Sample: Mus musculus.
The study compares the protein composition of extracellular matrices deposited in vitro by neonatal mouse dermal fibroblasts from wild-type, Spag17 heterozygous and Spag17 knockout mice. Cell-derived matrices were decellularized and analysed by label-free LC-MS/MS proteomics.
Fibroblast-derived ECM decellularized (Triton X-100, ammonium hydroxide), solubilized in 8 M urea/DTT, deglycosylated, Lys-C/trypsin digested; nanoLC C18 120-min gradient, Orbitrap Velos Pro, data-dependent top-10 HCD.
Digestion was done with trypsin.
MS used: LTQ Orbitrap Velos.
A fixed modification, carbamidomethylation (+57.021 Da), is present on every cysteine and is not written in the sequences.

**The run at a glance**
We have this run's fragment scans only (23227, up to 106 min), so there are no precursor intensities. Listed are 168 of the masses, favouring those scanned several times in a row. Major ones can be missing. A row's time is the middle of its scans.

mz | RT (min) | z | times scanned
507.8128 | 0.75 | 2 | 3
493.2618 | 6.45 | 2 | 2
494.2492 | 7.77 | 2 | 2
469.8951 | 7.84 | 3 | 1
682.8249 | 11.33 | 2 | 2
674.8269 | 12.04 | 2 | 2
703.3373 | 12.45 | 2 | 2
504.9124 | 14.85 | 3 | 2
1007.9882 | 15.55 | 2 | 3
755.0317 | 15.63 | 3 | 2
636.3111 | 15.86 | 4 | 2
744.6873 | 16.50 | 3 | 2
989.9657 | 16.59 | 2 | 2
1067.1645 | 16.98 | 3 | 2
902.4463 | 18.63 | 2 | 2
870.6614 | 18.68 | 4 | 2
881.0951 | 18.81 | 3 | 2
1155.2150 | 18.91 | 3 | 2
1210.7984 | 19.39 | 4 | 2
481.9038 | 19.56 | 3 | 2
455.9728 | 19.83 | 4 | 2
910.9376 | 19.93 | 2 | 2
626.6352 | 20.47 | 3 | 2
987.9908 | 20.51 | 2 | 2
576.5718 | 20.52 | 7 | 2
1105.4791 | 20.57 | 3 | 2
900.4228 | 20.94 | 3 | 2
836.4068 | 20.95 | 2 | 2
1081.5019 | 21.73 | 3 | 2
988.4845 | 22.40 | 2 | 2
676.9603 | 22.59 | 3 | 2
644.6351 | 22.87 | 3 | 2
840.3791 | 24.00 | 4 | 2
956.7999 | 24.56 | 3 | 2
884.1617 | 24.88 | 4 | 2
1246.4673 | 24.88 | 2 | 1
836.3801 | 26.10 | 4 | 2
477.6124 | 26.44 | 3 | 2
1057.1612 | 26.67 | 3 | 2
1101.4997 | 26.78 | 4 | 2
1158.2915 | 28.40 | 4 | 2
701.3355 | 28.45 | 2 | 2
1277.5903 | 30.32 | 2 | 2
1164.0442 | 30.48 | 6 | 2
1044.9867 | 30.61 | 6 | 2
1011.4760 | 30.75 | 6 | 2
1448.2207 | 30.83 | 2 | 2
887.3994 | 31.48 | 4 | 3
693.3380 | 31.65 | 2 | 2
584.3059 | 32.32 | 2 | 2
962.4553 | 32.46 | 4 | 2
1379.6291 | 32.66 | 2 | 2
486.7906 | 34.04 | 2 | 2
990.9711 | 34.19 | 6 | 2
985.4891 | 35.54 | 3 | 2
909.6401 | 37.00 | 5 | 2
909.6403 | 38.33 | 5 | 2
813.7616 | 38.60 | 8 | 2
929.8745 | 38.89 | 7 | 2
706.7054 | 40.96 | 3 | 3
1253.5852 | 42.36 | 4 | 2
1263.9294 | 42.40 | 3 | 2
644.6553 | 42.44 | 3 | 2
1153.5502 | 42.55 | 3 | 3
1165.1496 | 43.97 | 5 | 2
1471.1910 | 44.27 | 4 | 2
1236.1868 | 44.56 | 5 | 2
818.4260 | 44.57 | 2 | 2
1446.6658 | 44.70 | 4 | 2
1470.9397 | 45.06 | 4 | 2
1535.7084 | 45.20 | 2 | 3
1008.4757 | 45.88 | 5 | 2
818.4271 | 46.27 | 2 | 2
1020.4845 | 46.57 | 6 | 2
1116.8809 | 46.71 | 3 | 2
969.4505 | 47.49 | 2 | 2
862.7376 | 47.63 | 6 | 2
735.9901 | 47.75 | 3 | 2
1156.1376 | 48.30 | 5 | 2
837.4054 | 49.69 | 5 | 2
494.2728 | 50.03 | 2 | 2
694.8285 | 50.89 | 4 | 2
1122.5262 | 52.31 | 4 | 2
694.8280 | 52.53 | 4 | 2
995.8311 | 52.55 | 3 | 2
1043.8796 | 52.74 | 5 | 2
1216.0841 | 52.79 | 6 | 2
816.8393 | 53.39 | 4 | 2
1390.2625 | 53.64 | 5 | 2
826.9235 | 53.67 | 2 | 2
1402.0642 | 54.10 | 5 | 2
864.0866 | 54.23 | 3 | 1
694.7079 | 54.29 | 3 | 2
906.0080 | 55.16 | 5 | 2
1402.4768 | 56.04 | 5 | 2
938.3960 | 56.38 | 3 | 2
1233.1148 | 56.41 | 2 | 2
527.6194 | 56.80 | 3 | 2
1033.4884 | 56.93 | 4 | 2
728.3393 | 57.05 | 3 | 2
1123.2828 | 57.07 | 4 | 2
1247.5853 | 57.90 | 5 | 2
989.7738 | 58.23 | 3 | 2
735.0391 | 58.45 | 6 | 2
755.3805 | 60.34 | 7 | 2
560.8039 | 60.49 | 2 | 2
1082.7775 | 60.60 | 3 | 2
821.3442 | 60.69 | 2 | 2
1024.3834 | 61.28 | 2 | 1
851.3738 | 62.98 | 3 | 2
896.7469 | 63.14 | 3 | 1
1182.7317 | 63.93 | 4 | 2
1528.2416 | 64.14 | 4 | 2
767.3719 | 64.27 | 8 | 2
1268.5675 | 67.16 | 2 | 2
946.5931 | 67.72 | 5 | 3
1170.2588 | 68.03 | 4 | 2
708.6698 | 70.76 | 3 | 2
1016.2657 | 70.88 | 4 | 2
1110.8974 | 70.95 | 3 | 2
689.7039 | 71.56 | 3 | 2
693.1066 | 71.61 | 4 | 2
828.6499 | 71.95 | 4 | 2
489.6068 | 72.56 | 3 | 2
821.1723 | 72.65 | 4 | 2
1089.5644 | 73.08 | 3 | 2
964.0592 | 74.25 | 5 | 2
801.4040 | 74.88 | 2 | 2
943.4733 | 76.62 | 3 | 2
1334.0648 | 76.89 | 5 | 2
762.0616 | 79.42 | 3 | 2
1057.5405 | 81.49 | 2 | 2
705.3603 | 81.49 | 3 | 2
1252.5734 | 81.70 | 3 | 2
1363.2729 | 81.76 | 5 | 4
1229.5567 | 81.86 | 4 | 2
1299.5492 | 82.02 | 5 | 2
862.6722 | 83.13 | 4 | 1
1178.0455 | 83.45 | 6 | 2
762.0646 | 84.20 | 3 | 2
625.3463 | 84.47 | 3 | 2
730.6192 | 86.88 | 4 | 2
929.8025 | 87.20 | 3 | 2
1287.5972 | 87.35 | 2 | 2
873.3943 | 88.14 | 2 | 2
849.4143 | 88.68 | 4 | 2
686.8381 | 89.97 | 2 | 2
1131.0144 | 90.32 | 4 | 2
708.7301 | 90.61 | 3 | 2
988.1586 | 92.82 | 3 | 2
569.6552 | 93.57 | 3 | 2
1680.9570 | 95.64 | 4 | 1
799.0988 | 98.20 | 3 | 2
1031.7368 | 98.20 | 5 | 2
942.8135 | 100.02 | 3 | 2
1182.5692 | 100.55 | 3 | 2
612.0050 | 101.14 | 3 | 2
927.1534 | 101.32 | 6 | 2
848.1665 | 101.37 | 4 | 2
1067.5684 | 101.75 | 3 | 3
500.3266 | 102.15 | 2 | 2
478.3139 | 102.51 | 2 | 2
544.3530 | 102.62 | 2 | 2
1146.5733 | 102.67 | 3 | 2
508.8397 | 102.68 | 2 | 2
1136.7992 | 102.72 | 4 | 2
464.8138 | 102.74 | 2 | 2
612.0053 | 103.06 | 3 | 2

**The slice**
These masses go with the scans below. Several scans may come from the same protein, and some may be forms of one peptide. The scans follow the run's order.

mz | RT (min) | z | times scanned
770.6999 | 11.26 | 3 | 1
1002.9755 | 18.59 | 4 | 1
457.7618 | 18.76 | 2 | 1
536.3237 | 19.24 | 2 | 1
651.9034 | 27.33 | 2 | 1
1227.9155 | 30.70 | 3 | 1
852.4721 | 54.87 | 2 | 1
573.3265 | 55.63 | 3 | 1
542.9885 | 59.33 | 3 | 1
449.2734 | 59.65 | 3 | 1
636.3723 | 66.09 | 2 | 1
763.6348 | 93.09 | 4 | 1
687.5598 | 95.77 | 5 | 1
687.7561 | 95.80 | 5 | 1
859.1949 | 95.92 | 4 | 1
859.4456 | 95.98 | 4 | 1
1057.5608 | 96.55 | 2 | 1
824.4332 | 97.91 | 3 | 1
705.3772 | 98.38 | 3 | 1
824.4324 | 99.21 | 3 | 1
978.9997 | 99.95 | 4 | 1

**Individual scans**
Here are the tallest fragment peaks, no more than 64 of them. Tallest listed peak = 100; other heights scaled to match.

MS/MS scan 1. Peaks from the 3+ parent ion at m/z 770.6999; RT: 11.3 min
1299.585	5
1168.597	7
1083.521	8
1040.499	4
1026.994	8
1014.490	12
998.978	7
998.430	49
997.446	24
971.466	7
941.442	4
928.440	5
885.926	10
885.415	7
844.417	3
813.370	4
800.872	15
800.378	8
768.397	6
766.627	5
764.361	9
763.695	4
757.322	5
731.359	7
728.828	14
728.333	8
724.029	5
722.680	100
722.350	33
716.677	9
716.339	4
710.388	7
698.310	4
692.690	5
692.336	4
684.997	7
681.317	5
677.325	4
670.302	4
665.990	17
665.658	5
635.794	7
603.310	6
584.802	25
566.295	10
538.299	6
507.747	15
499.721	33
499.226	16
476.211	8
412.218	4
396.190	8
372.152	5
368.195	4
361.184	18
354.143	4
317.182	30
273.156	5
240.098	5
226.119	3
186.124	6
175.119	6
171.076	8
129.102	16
Potential peptides: no peptide assigned

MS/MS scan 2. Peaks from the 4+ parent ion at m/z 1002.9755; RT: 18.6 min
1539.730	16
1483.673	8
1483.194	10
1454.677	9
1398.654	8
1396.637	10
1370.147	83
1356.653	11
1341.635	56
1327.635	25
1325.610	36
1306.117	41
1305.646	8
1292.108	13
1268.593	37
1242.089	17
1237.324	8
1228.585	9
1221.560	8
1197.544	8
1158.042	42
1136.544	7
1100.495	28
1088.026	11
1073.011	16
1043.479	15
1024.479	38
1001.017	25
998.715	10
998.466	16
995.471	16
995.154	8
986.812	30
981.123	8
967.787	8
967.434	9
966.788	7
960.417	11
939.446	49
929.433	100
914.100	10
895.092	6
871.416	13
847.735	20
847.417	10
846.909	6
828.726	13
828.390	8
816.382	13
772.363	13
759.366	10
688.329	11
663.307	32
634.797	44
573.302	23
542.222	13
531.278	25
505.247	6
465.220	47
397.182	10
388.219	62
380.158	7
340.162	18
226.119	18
Potential peptides: not identified

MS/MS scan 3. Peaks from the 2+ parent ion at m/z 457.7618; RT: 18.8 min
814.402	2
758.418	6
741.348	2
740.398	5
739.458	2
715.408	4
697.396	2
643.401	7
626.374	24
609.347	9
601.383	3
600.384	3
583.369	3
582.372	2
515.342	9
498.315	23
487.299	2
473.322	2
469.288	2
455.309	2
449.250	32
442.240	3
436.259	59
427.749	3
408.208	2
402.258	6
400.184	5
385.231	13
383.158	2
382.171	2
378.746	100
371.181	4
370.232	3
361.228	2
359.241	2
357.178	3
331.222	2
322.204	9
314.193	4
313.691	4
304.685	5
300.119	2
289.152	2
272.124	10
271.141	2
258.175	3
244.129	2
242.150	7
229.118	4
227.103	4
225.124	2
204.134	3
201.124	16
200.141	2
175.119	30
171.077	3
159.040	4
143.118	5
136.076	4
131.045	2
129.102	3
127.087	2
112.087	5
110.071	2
Potential peptides:
- [Carbamyl]-DIQLARR (high, 85%)
Protein: Histone H3.2 (H3c2, P84228) (or a close relative)
Labelled peaks:
175.119 y(1)
331.222 y(2)
402.258 y(3)
515.342 y(4)
258.175 y(4)^2
643.401 y(5)
322.204 y(5)^2
378.746 y(6)^2
159.040 b(1)
272.124 b(2)
400.184 b(3)
314.193 y(2)-NH3
385.231 y(3)-NH3
498.315 y(4)-NH3
626.374 y(5)-NH3
313.691 y(5)-NH3^2
739.458 y(6)-NH3
370.232 y(6)-NH3^2
382.171 b(3)-H2O
383.158 b(3)-NH3
131.045 a(1)
244.129 a(2)
449.250 precursor-NH3^2
242.150 internal-IQ
469.288 internal-QLAR
112.087 immonium R-NH3

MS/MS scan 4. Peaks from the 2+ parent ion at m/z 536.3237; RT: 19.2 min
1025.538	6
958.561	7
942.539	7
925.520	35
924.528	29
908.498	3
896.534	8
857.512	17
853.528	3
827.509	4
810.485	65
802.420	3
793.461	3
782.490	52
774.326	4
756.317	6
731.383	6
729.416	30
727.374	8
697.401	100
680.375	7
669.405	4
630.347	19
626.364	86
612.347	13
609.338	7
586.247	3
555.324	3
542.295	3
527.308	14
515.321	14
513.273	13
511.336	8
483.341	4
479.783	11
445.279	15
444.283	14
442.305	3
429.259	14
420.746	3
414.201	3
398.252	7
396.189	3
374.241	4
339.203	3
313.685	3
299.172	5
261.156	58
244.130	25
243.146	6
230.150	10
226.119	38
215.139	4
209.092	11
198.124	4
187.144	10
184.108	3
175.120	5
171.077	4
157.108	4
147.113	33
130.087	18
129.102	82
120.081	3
Potential peptides:
- ITKVDAPSLK (very high, 99%)
Protein: Decorin (Dcn, P28654)
Labelled peaks:
147.113 y(1)
444.283 y(4)
515.321 y(5)
630.347 y(6)
729.416 y(7)
857.512 y(8)
429.259 y(8)^2
958.561 y(9)
479.783 y(9)^2
215.139 b(2)
442.305 b(4)
129.102 y(1)-H2O
130.087 y(1)-NH3
420.746 y(8)-NH3^2
187.144 a(2)
Likely co-fragmented peptide: RQIIDAINK (2+), giving y(2) 261.156, y(3) 374.241, b(3) 398.252, y(4) 445.279, b(4) 511.336, b(5) 626.364, b(6) 697.401, b(7) 810.485, b(8) 924.528

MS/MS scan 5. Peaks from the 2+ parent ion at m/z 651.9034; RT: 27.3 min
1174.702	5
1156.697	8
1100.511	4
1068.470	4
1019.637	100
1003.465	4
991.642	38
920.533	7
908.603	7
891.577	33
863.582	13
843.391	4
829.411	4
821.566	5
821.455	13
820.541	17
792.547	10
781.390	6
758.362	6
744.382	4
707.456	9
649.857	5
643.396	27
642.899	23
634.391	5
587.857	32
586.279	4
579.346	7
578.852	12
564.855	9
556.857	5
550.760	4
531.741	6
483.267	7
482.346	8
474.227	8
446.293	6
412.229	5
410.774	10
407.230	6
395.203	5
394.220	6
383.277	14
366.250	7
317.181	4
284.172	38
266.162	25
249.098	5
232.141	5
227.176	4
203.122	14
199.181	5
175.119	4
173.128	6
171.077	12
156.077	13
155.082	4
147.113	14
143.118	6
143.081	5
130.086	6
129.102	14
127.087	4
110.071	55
Potential peptides:
- LLRVPAGLAQHK (very high, 99%)
Protein: Decorin (Dcn, P28654)
Labelled peaks:
147.113 y(1)
284.172 y(2)
412.229 y(3)
483.267 y(4)
920.533 y(9)
227.176 b(2)
383.277 b(3)
482.346 b(4)
707.456 b(7)
820.541 b(8)
410.774 b(8)^2
891.577 b(9)
446.293 b(9)^2
1019.637 b(10)
1156.697 b(11)
578.852 b(11)^2
129.102 y(1)-H2O
130.086 y(1)-NH3
266.162 y(2)-H2O
394.220 y(3)-H2O
395.203 y(3)-NH3
366.250 b(3)-NH3
199.181 a(2)
792.547 a(8)
863.582 a(9)
991.642 a(10)
642.899 precursor-H2O^2
643.396 precursor-NH3^2
110.071 immonium H

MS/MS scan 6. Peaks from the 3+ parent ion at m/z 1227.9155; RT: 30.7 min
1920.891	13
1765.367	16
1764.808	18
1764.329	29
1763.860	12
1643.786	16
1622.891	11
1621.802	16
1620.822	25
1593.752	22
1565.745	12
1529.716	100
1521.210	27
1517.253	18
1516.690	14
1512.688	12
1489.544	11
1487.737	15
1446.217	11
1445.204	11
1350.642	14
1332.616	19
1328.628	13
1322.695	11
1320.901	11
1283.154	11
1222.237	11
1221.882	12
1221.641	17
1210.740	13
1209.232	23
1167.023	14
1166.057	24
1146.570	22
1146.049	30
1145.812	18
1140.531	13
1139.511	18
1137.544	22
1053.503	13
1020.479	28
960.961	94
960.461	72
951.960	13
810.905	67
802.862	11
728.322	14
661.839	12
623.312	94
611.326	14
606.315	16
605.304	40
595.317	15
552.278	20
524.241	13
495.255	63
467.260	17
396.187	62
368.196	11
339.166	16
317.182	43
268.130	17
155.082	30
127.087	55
Potential peptides: no reliable match

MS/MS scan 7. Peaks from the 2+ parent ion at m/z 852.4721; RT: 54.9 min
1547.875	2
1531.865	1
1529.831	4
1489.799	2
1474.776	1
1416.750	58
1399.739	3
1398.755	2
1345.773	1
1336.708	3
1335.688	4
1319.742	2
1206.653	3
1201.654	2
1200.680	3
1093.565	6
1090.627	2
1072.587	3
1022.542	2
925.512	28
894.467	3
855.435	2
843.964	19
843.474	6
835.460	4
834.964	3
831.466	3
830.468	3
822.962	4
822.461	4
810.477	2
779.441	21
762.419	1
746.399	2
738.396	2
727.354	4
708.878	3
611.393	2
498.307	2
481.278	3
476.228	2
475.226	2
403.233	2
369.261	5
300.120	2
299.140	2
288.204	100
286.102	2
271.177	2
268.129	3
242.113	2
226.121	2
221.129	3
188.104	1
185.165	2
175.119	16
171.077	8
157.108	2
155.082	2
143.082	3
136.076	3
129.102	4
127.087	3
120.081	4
Potential peptides:
- LVREIAQDFKTDLR (very high, 99%)
Protein: Histone H3.2 (H3c2, P84228) (or a close relative)
Labelled peaks:
175.119 y(1)
288.204 y(2)
403.233 y(3)
779.441 y(6)
894.467 y(7)
1022.542 y(8)
1093.565 y(9)
1206.653 y(10)
1335.688 y(11)
746.399 y(12)^2
369.261 b(3)
498.307 b(4)
611.393 b(5)
810.477 b(7)
925.512 b(8)
1072.587 b(9)
1200.680 b(10)
1416.750 b(12)
708.878 b(12)^2
1529.831 b(13)
157.108 y(1)-H2O
271.177 y(2)-NH3
762.419 y(6)-NH3
1474.776 y(12)-NH3
481.278 b(4)-NH3
1398.755 b(12)-H2O
1399.739 b(12)-NH3
185.165 a(2)
843.474 precursor-H2O^2
843.964 precursor-NH3^2
120.081 immonium F

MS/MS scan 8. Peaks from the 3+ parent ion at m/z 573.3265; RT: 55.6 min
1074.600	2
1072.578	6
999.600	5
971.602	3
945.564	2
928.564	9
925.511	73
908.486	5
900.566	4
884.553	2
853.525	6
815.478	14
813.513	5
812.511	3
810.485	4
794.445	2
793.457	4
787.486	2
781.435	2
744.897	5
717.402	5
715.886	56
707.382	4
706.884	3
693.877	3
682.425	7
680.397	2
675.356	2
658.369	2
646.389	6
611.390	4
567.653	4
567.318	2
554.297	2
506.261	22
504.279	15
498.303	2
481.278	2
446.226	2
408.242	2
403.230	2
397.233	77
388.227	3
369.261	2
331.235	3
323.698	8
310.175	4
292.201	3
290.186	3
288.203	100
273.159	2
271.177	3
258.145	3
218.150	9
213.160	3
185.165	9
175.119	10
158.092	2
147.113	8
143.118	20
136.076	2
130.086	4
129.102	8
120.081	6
Compared with scan 7, the neutral mass is about 14.03 Da heavier. Shared peaks include scan 7's b(4), b(5), b(7), b(8), b(9), y(1), y(2) and y(3). Shifted by that mass, divided by the ion's charge: scan 7's b(12)^2 to 715.886, y(6) to 793.457, y(7) to 908.486.
Potential peptides:
- LVREIAQDFK[Methyl]TDLR (high, 90%)
Protein: Histone H3.2 (H3c2, P84228) (or a close relative)
Labelled peaks:
175.119 y(1)
288.203 y(2)
403.230 y(3)
504.279 y(4)
646.389 y(5)
323.698 y(5)^2
793.457 y(6)
397.233 y(6)^2
908.486 y(7)
554.297 y(9)^2
675.356 y(11)^2
213.160 b(2)
369.261 b(3)
498.303 b(4)
611.390 b(5)
682.425 b(6)
810.485 b(7)
925.511 b(8)
1072.578 b(9)
658.369 b(11)^2
715.886 b(12)^2
158.092 y(1)-NH3
271.177 y(2)-NH3
388.227 y(6)-H2O^2
744.897 y(12)-NH3^2
481.278 b(4)-NH3
706.884 b(12)-H2O^2
185.165 a(2)
567.318 precursor-H2O^3
567.653 precursor-NH3^3
290.186 internal-FK[Methyl]
506.261 internal-DFK[Methyl]T
120.081 immonium F
707.382 b(12)-H2O^2 iso1

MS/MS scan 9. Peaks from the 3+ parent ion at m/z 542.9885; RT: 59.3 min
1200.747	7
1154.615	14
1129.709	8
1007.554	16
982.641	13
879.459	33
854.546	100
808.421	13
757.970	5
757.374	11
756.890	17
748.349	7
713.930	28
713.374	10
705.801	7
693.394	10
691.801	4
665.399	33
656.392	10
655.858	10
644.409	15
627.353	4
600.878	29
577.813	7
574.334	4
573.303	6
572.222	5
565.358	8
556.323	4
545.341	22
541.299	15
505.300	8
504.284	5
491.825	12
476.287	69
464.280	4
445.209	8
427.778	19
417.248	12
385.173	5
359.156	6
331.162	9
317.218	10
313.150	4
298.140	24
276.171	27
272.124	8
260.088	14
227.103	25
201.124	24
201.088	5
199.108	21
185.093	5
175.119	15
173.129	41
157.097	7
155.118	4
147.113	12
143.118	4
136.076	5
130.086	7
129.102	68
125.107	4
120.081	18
Potential peptides:
- ISPEAFKPLVKLER (very high, 99%)
Protein: Decorin (Dcn, P28654)
Labelled peaks:
175.119 y(1)
417.248 y(3)
545.341 y(4)
644.409 y(5)
854.546 y(7)
427.778 y(7)^2
982.641 y(8)
491.825 y(8)^2
1129.709 y(9)
565.358 y(9)^2
1200.747 y(10)
600.878 y(10)^2
665.399 y(11)^2
713.930 y(12)^2
476.287 y(12)^3
505.300 y(13)^3
201.124 b(2)
656.392 y(11)-H2O^2
173.129 a(2)
157.097 internal-SP-CO
185.093 internal-SP
199.108 internal-PE-CO
201.088 internal-EA
227.103 internal-PE
276.171 internal-FK
298.140 internal-PEA
385.173 internal-SPEA
445.209 internal-PEAF
573.303 internal-PEAFK
120.081 immonium F
Likely co-fragmented peptide: LSDGVFKADTFQGLK (3+), giving y(1) 147.113, y(3) 317.218, y(6) 693.394, y(7) 808.421, y(8) 879.459, y(9) 1007.554, y(10) 1154.615

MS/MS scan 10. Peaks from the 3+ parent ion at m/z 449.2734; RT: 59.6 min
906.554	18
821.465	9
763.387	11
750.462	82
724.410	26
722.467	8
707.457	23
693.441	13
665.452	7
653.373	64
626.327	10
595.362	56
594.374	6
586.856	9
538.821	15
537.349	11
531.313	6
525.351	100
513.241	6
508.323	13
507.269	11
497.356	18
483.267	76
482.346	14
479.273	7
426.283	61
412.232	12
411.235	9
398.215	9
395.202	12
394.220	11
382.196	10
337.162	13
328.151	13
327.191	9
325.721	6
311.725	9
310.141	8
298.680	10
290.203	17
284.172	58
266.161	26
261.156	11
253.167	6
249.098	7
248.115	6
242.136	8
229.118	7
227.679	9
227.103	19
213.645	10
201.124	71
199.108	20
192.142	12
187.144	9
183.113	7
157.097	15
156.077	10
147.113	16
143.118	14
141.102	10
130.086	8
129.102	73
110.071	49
Against scan 5, this peptide measures about 43.01 Da heavier. Shared peaks include that scan's y(1), y(2), y(3) and y(4). Shifted by that mass: that scan's b(3) to 426.283, b(4) to 525.351, b(7) to 750.462.
Potential peptides:
- [Carbamyl]-LLRVPAGLAQHK (high, 90%)
Protein: Decorin (Dcn, P28654)
Labelled peaks:
147.113 y(1)
284.172 y(2)
412.232 y(3)
483.267 y(4)
242.136 y(4)^2
298.680 y(5)^2
653.373 y(6)
327.191 y(6)^2
724.410 y(7)
821.465 y(8)
411.235 y(8)^2
538.821 y(10)^2
595.362 y(11)^2
157.097 b(1)
426.283 b(3)
213.645 b(3)^2
525.351 b(4)
693.441 b(6)
750.462 b(7)
130.086 y(1)-NH3
266.161 y(2)-H2O
394.220 y(3)-H2O
395.202 y(3)-NH3
508.323 b(4)-NH3
129.102 a(1)
497.356 a(4)
722.467 a(7)
337.162 internal-AQH
110.071 immonium H

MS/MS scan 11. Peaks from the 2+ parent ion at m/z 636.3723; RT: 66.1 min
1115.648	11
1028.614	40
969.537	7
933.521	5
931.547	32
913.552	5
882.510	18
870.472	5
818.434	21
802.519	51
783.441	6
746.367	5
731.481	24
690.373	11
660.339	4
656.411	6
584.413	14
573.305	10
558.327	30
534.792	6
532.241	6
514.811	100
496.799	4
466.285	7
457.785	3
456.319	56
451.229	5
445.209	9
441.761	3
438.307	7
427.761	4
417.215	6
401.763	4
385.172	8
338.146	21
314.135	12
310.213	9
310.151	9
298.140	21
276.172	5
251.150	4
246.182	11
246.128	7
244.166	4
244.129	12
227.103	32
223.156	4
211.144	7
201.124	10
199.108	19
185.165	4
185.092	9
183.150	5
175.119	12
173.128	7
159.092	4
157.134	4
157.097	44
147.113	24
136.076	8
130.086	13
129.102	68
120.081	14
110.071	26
Potential peptides:
- [Carbamyl]-ISPEAFKPLVK (high, 90%)
Protein: Decorin (Dcn, P28654)
Labelled peaks:
147.113 y(1)
246.182 y(2)
456.319 y(4)
584.413 y(5)
731.481 y(6)
802.519 y(7)
401.763 y(7)^2
466.285 y(8)^2
1028.614 y(9)
514.811 y(9)^2
1115.648 y(10)
558.327 y(10)^2
157.097 b(1)
244.129 b(2)
130.086 y(1)-NH3
438.307 y(4)-H2O
913.552 y(8)-H2O
129.102 a(1)
183.150 internal-PL-CO
185.092 internal-SP
199.108 internal-PE-CO
211.144 internal-PL
227.103 internal-PE
276.172 internal-FK
298.140 internal-PEA
310.213 internal-PLV
314.135 internal-SPE
385.172 internal-SPEA
445.209 internal-PEAF
573.305 internal-PEAFK
120.081 immonium F

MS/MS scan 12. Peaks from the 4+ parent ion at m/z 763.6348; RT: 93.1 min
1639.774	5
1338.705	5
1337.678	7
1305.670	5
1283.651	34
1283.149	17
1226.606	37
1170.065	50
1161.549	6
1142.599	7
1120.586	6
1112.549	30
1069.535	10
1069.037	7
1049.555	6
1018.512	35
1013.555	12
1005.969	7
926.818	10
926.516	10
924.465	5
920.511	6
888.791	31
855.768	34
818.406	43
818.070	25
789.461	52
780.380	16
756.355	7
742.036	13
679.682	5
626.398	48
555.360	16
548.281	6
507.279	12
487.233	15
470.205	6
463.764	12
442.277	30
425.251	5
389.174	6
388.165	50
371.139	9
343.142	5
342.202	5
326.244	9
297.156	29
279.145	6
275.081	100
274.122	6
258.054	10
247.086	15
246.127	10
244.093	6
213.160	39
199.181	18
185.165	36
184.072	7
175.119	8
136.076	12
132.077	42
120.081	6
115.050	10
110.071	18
Potential peptides:
- NCIVLIDSTPYRQWYESHYALPLGR (very high, 99%)
Protein: Small ribosomal subunit protein eS8 (Rps8, P62242)
Labelled peaks:
175.119 y(1)
442.277 y(4)
555.360 y(5)
626.398 y(6)
789.461 y(7)
926.516 y(8)
463.764 y(8)^2
1013.555 y(9)
507.279 y(9)^2
1142.599 y(10)
1305.670 y(11)
1018.512 y(16)^2
1069.037 y(17)^2
1112.549 y(18)^2
742.036 y(18)^3
1170.065 y(19)^2
780.380 y(19)^3
1226.606 y(20)^2
818.070 y(20)^3
1283.149 y(21)^2
855.768 y(21)^3
888.791 y(22)^3
275.081 b(2)
388.165 b(3)
487.233 b(4)
425.251 y(4)-NH3
1161.549 y(19)-NH3^2
258.054 b(2)-NH3
371.139 b(3)-NH3
470.205 b(4)-NH3
247.086 a(2)
185.165 internal-IV-CO
213.160 internal-IV
246.127 internal-CI-CO
274.122 internal-CI
326.244 internal-IVL
342.202 internal-LID
110.071 immonium H
136.076 immonium Y
818.406 y(20)^3 iso1
1069.535 y(17)^2 iso1
1283.651 y(21)^2 iso1

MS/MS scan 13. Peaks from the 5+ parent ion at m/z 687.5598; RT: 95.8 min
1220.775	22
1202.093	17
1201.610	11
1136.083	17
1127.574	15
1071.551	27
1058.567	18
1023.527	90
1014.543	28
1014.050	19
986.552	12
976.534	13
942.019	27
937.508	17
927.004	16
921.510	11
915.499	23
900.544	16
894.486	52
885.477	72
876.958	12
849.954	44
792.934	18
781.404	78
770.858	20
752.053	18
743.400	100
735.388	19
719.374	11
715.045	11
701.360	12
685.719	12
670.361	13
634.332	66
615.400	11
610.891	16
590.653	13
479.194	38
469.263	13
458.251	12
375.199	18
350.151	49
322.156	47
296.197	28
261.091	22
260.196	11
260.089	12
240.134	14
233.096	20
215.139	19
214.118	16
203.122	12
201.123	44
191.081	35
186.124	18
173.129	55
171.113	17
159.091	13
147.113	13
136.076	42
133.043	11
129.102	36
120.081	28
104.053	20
Potential peptides:
- LGLSFNSITVMEN[Deamidated]GSLANVPHLRELHLDNNK (high, 85%)
Protein: Decorin (Dcn, P28654)
Labelled peaks:
147.113 y(1)
375.199 y(3)
743.400 y(12)^2
792.934 y(13)^2
849.954 y(14)^2
885.477 y(15)^2
590.653 y(15)^3
942.019 y(16)^2
1014.050 y(18)^2
1071.551 y(19)^2
1136.083 y(20)^2
1201.610 y(21)^2
171.113 b(2)
719.374 b(7)
129.102 y(1)-H2O
876.958 y(15)-NH3^2
976.534 y(17)-H2O^2
1127.574 y(20)-NH3^2
701.360 b(7)-H2O
915.499 b(9)-H2O
260.089 internal-N[Deamidated]GS
104.053 immonium M
120.081 immonium F
1014.543 y(18)^2 iso1

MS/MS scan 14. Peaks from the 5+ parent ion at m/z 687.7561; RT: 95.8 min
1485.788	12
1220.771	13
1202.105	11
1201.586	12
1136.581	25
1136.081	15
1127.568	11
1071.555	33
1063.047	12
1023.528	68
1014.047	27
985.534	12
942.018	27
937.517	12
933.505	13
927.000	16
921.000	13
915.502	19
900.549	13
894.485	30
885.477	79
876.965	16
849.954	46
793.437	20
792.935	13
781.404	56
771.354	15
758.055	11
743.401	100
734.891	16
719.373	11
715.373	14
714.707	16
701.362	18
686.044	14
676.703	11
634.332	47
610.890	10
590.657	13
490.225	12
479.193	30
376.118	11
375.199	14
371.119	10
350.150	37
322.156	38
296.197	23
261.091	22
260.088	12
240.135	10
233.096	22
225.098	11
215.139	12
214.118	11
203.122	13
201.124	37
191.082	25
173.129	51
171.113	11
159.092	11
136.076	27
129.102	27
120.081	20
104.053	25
Potential peptides:
- LGLSFNSITVMEN[Deamidated]GSLANVPHLRELHLDNNK isolated at M+1 (high, 90%)
Protein: Decorin (Dcn, P28654)
Labelled peaks:
375.199 y(3)
490.225 y(4)
1485.788 y(12)
743.401 y(12)^2
792.935 y(13)^2
849.954 y(14)^2
885.477 y(15)^2
590.657 y(15)^3
942.018 y(16)^2
985.534 y(17)^2
1014.047 y(18)^2
1071.555 y(19)^2
714.707 y(19)^3
1136.081 y(20)^2
1201.586 y(21)^2
171.113 b(2)
719.373 b(7)
933.505 b(9)
129.102 y(1)-H2O
734.891 y(12)-NH3^2
876.965 y(15)-NH3^2
1063.047 y(19)-NH3^2
1127.568 y(20)-NH3^2
701.362 b(7)-H2O
915.502 b(9)-H2O
173.129 internal-LS-CO
201.124 internal-LS
214.118 internal-NV
215.139 internal-IT
233.096 internal-ME-CO
260.088 internal-N[Deamidated]GS
261.091 internal-ME
376.118 internal-MEN[Deamidated]
104.053 immonium M
120.081 immonium F
793.437 y(13)^2 iso1
1136.581 y(20)^2 iso1

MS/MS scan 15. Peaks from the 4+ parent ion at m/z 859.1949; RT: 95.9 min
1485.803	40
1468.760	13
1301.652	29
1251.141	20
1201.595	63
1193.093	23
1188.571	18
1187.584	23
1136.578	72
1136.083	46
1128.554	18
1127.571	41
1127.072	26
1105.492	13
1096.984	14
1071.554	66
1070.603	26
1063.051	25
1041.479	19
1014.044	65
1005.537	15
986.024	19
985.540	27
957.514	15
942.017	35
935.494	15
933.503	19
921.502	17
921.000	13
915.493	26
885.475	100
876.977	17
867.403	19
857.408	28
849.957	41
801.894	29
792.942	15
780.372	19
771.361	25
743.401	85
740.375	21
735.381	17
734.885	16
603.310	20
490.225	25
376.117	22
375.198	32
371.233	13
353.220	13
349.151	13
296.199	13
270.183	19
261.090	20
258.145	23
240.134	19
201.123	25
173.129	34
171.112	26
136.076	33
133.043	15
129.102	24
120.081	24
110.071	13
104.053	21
Same neutral mass as scan 13, at another charge and at about the same time. Shared peaks include scan 13's y(13)^2, y(14)^2, y(15)^2, y(16)^2, y(18)^2, y(19)^2, y(20)^2 and y(21)^2.
Potential peptides:
- LGLSFNSITVMEN[Deamidated]GSLANVPHLRELHLDNNK (high, 95%)
Protein: Decorin (Dcn, P28654)
Labelled peaks:
375.198 y(3)
490.225 y(4)
603.310 y(5)
740.375 y(6)
1485.803 y(12)
743.401 y(12)^2
792.942 y(13)^2
849.957 y(14)^2
885.475 y(15)^2
942.017 y(16)^2
985.540 y(17)^2
1014.044 y(18)^2
1071.554 y(19)^2
1136.083 y(20)^2
1201.595 y(21)^2
1251.141 y(22)^2
1301.652 y(23)^2
171.112 b(2)
371.233 b(4)
933.503 b(9)
129.102 y(1)-H2O
1468.760 y(12)-NH3
734.885 y(12)-NH3^2
876.977 y(15)-NH3^2
1005.537 y(18)-NH3^2
1063.051 y(19)-NH3^2
1127.072 y(20)-H2O^2
1127.571 y(20)-NH3^2
1193.093 y(21)-NH3^2
353.220 b(4)-H2O
915.493 b(9)-H2O
173.129 internal-LS-CO
201.123 internal-LS
240.134 internal-GLS-H2O
258.145 internal-GLS
261.090 internal-ME
349.151 internal-SFN
376.117 internal-MEN[Deamidated]
104.053 immonium M
110.071 immonium H
120.081 immonium F
735.381 y(12)-NH3^2 iso1
1136.578 y(20)^2 iso1

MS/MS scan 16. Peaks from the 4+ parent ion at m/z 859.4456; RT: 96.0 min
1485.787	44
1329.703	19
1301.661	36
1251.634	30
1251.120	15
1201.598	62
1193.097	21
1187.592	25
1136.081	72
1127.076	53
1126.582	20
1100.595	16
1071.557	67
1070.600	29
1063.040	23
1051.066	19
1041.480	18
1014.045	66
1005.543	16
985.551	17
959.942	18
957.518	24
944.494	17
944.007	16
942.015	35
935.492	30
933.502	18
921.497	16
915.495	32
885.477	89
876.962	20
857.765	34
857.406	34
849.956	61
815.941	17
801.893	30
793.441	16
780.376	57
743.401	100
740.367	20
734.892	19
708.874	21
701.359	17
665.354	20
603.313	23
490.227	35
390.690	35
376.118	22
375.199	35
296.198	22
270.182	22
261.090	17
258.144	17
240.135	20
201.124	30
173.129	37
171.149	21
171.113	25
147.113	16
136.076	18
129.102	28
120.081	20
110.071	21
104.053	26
Potential peptides:
- LGLSFNSITVMEN[Deamidated]GSLANVPHLRELHLDNNK isolated at M+1 (high, 90%)
Protein: Decorin (Dcn, P28654)
Labelled peaks:
147.113 y(1)
375.199 y(3)
490.227 y(4)
603.313 y(5)
740.367 y(6)
1485.787 y(12)
743.401 y(12)^2
849.956 y(14)^2
885.477 y(15)^2
942.015 y(16)^2
1014.045 y(18)^2
1071.557 y(19)^2
1136.081 y(20)^2
1201.598 y(21)^2
1251.120 y(22)^2
1301.661 y(23)^2
171.113 b(2)
933.502 b(9)
944.494 b(26)^3
129.102 y(1)-H2O
734.892 y(12)-NH3^2
876.962 y(15)-NH3^2
1005.543 y(18)-NH3^2
1063.040 y(19)-NH3^2
1127.076 y(20)-H2O^2
1193.097 y(21)-NH3^2
701.359 b(7)-H2O
915.495 b(9)-H2O
173.129 internal-LS-CO
201.124 internal-LS
240.135 internal-GLS-H2O
258.144 internal-GLS
261.090 internal-ME
376.118 internal-MEN[Deamidated]
104.053 immonium M
110.071 immonium H
120.081 immonium F

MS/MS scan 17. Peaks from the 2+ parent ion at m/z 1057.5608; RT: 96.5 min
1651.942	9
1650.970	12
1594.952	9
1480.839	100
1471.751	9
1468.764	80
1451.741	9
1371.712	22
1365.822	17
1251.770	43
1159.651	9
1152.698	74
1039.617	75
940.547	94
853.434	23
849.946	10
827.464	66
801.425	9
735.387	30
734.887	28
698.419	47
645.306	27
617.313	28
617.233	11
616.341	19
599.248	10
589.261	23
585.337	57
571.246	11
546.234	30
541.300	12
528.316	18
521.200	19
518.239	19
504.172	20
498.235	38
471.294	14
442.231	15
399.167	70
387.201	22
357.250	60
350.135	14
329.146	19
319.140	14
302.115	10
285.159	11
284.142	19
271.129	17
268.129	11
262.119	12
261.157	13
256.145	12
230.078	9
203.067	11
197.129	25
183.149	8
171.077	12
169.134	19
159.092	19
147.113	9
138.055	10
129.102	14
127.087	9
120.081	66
Potential peptides:
- SDFNGLN[Deamidated]NVLVIELGGNPLK (high, 95%)
- SDFNGLNN[Deamidated]VLVIELGGNPLK (very low, 5%)
Positional isomers that this scan does not fully resolve.
Protein: Decorin (Dcn, P28654)
Labelled peaks (best match):
147.113 y(1)
357.250 y(3)
471.294 y(4)
528.316 y(5)
585.337 y(6)
698.419 y(7)
827.464 y(8)
940.547 y(9)
1039.617 y(10)
1152.698 y(11)
1251.770 y(12)
1365.822 y(13)
1480.839 y(14)
203.067 b(2)
350.135 b(3)
521.200 b(5)
129.102 y(1)-H2O
504.172 b(5)-NH3
230.078 internal-N[Deamidated]N
262.119 internal-FN
285.159 internal-NGL
319.140 internal-FNG
329.146 internal-N[Deamidated]NV
442.231 internal-LN[Deamidated]NV
120.081 immonium F

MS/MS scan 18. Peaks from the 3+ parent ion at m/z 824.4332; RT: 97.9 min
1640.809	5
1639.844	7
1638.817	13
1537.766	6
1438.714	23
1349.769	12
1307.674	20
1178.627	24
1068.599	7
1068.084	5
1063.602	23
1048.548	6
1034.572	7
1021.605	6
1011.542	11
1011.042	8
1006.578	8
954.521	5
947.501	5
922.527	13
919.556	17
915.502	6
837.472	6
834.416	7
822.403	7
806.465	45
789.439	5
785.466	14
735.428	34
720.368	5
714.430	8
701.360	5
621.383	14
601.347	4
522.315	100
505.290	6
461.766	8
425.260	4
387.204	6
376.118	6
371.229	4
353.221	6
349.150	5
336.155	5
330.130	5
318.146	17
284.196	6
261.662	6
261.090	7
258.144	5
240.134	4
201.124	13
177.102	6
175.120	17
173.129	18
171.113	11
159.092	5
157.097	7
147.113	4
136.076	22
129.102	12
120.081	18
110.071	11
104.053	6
Potential peptides:
- LGLSFNSITVMEN[Deamidated]GSLANVPHLR isolated at M+1 (high, 90%)
Protein: Decorin (Dcn, P28654)
Labelled peaks:
175.120 y(1)
425.260 y(3)
522.315 y(4)
261.662 y(4)^2
621.383 y(5)
735.428 y(6)
806.465 y(7)
919.556 y(8)
1006.578 y(9)
1063.602 y(10)
1178.627 y(11)
1307.674 y(12)
1438.714 y(13)
1537.766 y(14)
1638.817 y(15)
171.113 b(2)
284.196 b(3)
371.229 b(4)
505.290 y(4)-NH3
789.439 y(7)-NH3
353.221 b(4)-H2O
701.360 b(7)-H2O
915.502 b(9)-H2O
173.129 internal-LS-CO
201.124 internal-LS
240.134 internal-GLS-H2O
258.144 internal-GLS
261.090 internal-ME
349.150 internal-SFN
376.118 internal-MEN[Deamidated]
104.053 immonium M
110.071 immonium H
120.081 immonium F

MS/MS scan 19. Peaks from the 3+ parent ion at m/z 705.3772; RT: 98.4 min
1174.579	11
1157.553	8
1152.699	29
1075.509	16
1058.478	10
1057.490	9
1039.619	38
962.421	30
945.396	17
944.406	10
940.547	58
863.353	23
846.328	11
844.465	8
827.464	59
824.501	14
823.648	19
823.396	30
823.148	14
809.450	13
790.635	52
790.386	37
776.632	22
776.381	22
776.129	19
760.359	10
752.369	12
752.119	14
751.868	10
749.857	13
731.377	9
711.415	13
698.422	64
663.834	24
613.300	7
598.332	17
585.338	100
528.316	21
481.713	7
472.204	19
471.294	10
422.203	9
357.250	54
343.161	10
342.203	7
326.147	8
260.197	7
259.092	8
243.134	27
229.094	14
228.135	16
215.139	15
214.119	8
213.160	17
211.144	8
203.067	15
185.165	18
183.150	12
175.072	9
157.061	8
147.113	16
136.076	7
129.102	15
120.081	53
Same neutral mass as scan 17, at another charge, but 2 min later. A modification may sit on another residue here, which would move the fragments between the two sites. The peaks in common include scan 17's y(4), y(5), y(6), y(7), y(8), y(9), y(10) and y(11).
Potential peptides:
- SDFN[Deamidated]GLNNVLVIELGGNPLK (moderate, 80%)
- SDFNGLN[Deamidated]NVLVIELGGNPLK (very low, 10%)
Positional isomers that this scan does not fully resolve.
Protein: Decorin (Dcn, P28654)
Labelled peaks (best match):
147.113 y(1)
260.197 y(2)
357.250 y(3)
471.294 y(4)
528.316 y(5)
585.338 y(6)
698.422 y(7)
827.464 y(8)
940.547 y(9)
1039.619 y(10)
1152.699 y(11)
203.067 b(2)
863.353 b(8)
962.421 b(9)
1075.509 b(10)
1174.579 b(11)
129.102 y(1)-H2O
809.450 y(8)-H2O
846.328 b(8)-NH3
944.406 b(9)-H2O
945.396 b(9)-NH3
1057.490 b(10)-H2O
1058.478 b(10)-NH3
1157.553 b(11)-NH3
175.072 a(2)
183.150 internal-PL-CO
185.165 internal-VL-CO
211.144 internal-PL
213.160 internal-VL
214.119 internal-NV
215.139 internal-IE-CO
228.135 internal-LN
229.094 internal-NN
243.134 internal-IE
326.147 internal-GGNP
342.203 internal-VIE
120.081 immonium F

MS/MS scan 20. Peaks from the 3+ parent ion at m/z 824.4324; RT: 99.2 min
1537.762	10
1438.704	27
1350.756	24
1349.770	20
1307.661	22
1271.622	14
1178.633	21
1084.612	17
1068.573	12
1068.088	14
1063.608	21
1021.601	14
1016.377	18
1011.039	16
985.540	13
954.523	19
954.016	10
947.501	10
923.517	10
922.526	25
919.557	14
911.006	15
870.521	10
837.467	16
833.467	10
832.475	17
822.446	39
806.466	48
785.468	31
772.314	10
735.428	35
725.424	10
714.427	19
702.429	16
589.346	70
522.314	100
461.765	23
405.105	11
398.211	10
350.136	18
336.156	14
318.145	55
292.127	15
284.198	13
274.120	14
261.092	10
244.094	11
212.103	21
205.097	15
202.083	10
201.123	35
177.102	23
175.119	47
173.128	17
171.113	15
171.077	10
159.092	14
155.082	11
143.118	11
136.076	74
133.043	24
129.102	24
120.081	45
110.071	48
Potential peptides:
- LGLSFNSITVMEN[Deamidated]GSLANVPHLR isolated at M+1 (high, 85%)
Protein: Decorin (Dcn, P28654)
Labelled peaks:
175.119 y(1)
522.314 y(4)
735.428 y(6)
806.466 y(7)
919.557 y(8)
1063.608 y(10)
1178.633 y(11)
1307.661 y(12)
1438.704 y(13)
1537.762 y(14)
171.113 b(2)
284.198 b(3)
143.118 a(2)
110.071 immonium H
120.081 immonium F

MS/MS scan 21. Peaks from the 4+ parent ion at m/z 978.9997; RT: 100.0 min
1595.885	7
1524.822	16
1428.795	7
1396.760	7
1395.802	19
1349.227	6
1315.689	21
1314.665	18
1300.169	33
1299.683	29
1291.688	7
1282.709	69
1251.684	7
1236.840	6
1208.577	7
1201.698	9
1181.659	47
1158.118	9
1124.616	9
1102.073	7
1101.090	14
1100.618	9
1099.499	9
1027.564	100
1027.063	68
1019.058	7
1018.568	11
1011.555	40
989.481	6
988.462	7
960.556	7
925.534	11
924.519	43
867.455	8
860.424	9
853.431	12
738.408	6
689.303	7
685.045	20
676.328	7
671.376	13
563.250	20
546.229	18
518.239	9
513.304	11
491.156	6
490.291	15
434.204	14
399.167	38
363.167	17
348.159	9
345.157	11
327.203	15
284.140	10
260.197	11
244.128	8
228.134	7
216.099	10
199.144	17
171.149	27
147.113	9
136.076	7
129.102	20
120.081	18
Potential peptides:
- VVQCSDLGLDKVPWDFPPDTTLLDLQNN[Deamidated]KITEIK (very low, 30%)
- VVQCSDLGLDKVPWDFPPDTTLLDLQN[Deamidated]NKITEIK (very low, 30%)
- VVQCSDLGLDKVPWDFPPDTTLLDLQ[Deamidated]NNKITEIK (very low, 15%)
- VVQCSDLGLDKVPWDFPPDTTLLDLQNNKITEIK isolated at M+1 (very low, 10%)
Protein: Decorin (Dcn, P28654)
Labelled peaks (best match):
147.113 y(1)
260.197 y(2)
490.291 y(4)
1201.698 y(10)
1027.564 y(18)^2
1101.090 y(19)^2
1300.169 y(22)^2
199.144 b(2)
327.203 b(3)
689.303 b(6)
1314.665 b(12)
129.102 y(1)-H2O
1299.683 y(11)-NH3
1018.568 y(18)-H2O^2
1019.058 y(18)-NH3^2
171.149 a(2)
399.167 internal-PWD
491.156 internal-QCSD
120.081 immonium F

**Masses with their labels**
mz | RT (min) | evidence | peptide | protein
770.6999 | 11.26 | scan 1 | unlabelled | -
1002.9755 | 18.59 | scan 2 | unlabelled | -
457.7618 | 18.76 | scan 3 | [Carbamyl]-DIQLARR | H3c2 (or a close relative)
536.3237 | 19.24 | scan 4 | ITKVDAPSLK | Dcn
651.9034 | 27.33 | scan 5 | LLRVPAGLAQHK | Dcn
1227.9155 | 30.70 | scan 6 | unlabelled | -
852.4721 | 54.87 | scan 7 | LVREIAQDFKTDLR | H3c2 (or a close relative)
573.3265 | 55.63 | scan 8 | LVREIAQDFK[Methyl]TDLR | H3c2 (or a close relative)
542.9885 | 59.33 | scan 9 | ISPEAFKPLVKLER | Dcn
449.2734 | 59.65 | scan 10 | [Carbamyl]-LLRVPAGLAQHK | Dcn
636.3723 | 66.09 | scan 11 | [Carbamyl]-ISPEAFKPLVK | Dcn
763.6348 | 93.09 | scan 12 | NCIVLIDSTPYRQWYESHYALPLGR | Rps8
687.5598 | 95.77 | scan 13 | LGLSFNSITVMEN[Deamidated]GSLANVPHLRELHLDNNK | Dcn
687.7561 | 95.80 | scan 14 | LGLSFNSITVMEN[Deamidated]GSLANVPHLRELHLDNNK isolated at M+1 | Dcn
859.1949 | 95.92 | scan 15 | LGLSFNSITVMEN[Deamidated]GSLANVPHLRELHLDNNK | Dcn
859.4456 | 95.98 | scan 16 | LGLSFNSITVMEN[Deamidated]GSLANVPHLRELHLDNNK isolated at M+1 | Dcn
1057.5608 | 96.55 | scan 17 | SDFNGLN[Deamidated]NVLVIELGGNPLK (site uncertain) | Dcn
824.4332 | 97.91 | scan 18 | LGLSFNSITVMEN[Deamidated]GSLANVPHLR isolated at M+1 | Dcn
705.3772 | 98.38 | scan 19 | SDFN[Deamidated]GLNNVLVIELGGNPLK (site uncertain) | Dcn
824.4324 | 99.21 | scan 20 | LGLSFNSITVMEN[Deamidated]GSLANVPHLR isolated at M+1 | Dcn
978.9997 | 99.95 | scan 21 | VVQCSDLGLDKVPWDFPPDTTLLDLQNN[Deamidated]KITEIK (modification uncertain) | Dcn

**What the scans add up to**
- Scans 3, 7 and 8: 2 peptides of Histone H3.2 (H3c2, P84228). These scans cover residues 71-84 and 124-130 of its 136 residues. Each could also come from a close relative.
- Scans 4, 5, 9, 10, 11, 13, 14, 15, 16, 17, 18, 19, 20 and 21: 8 peptides of Decorin (Dcn, P28654). These scans cover residues 59-92, 115-128, 163-182, 228-237 and 245-287 of its 354 residues.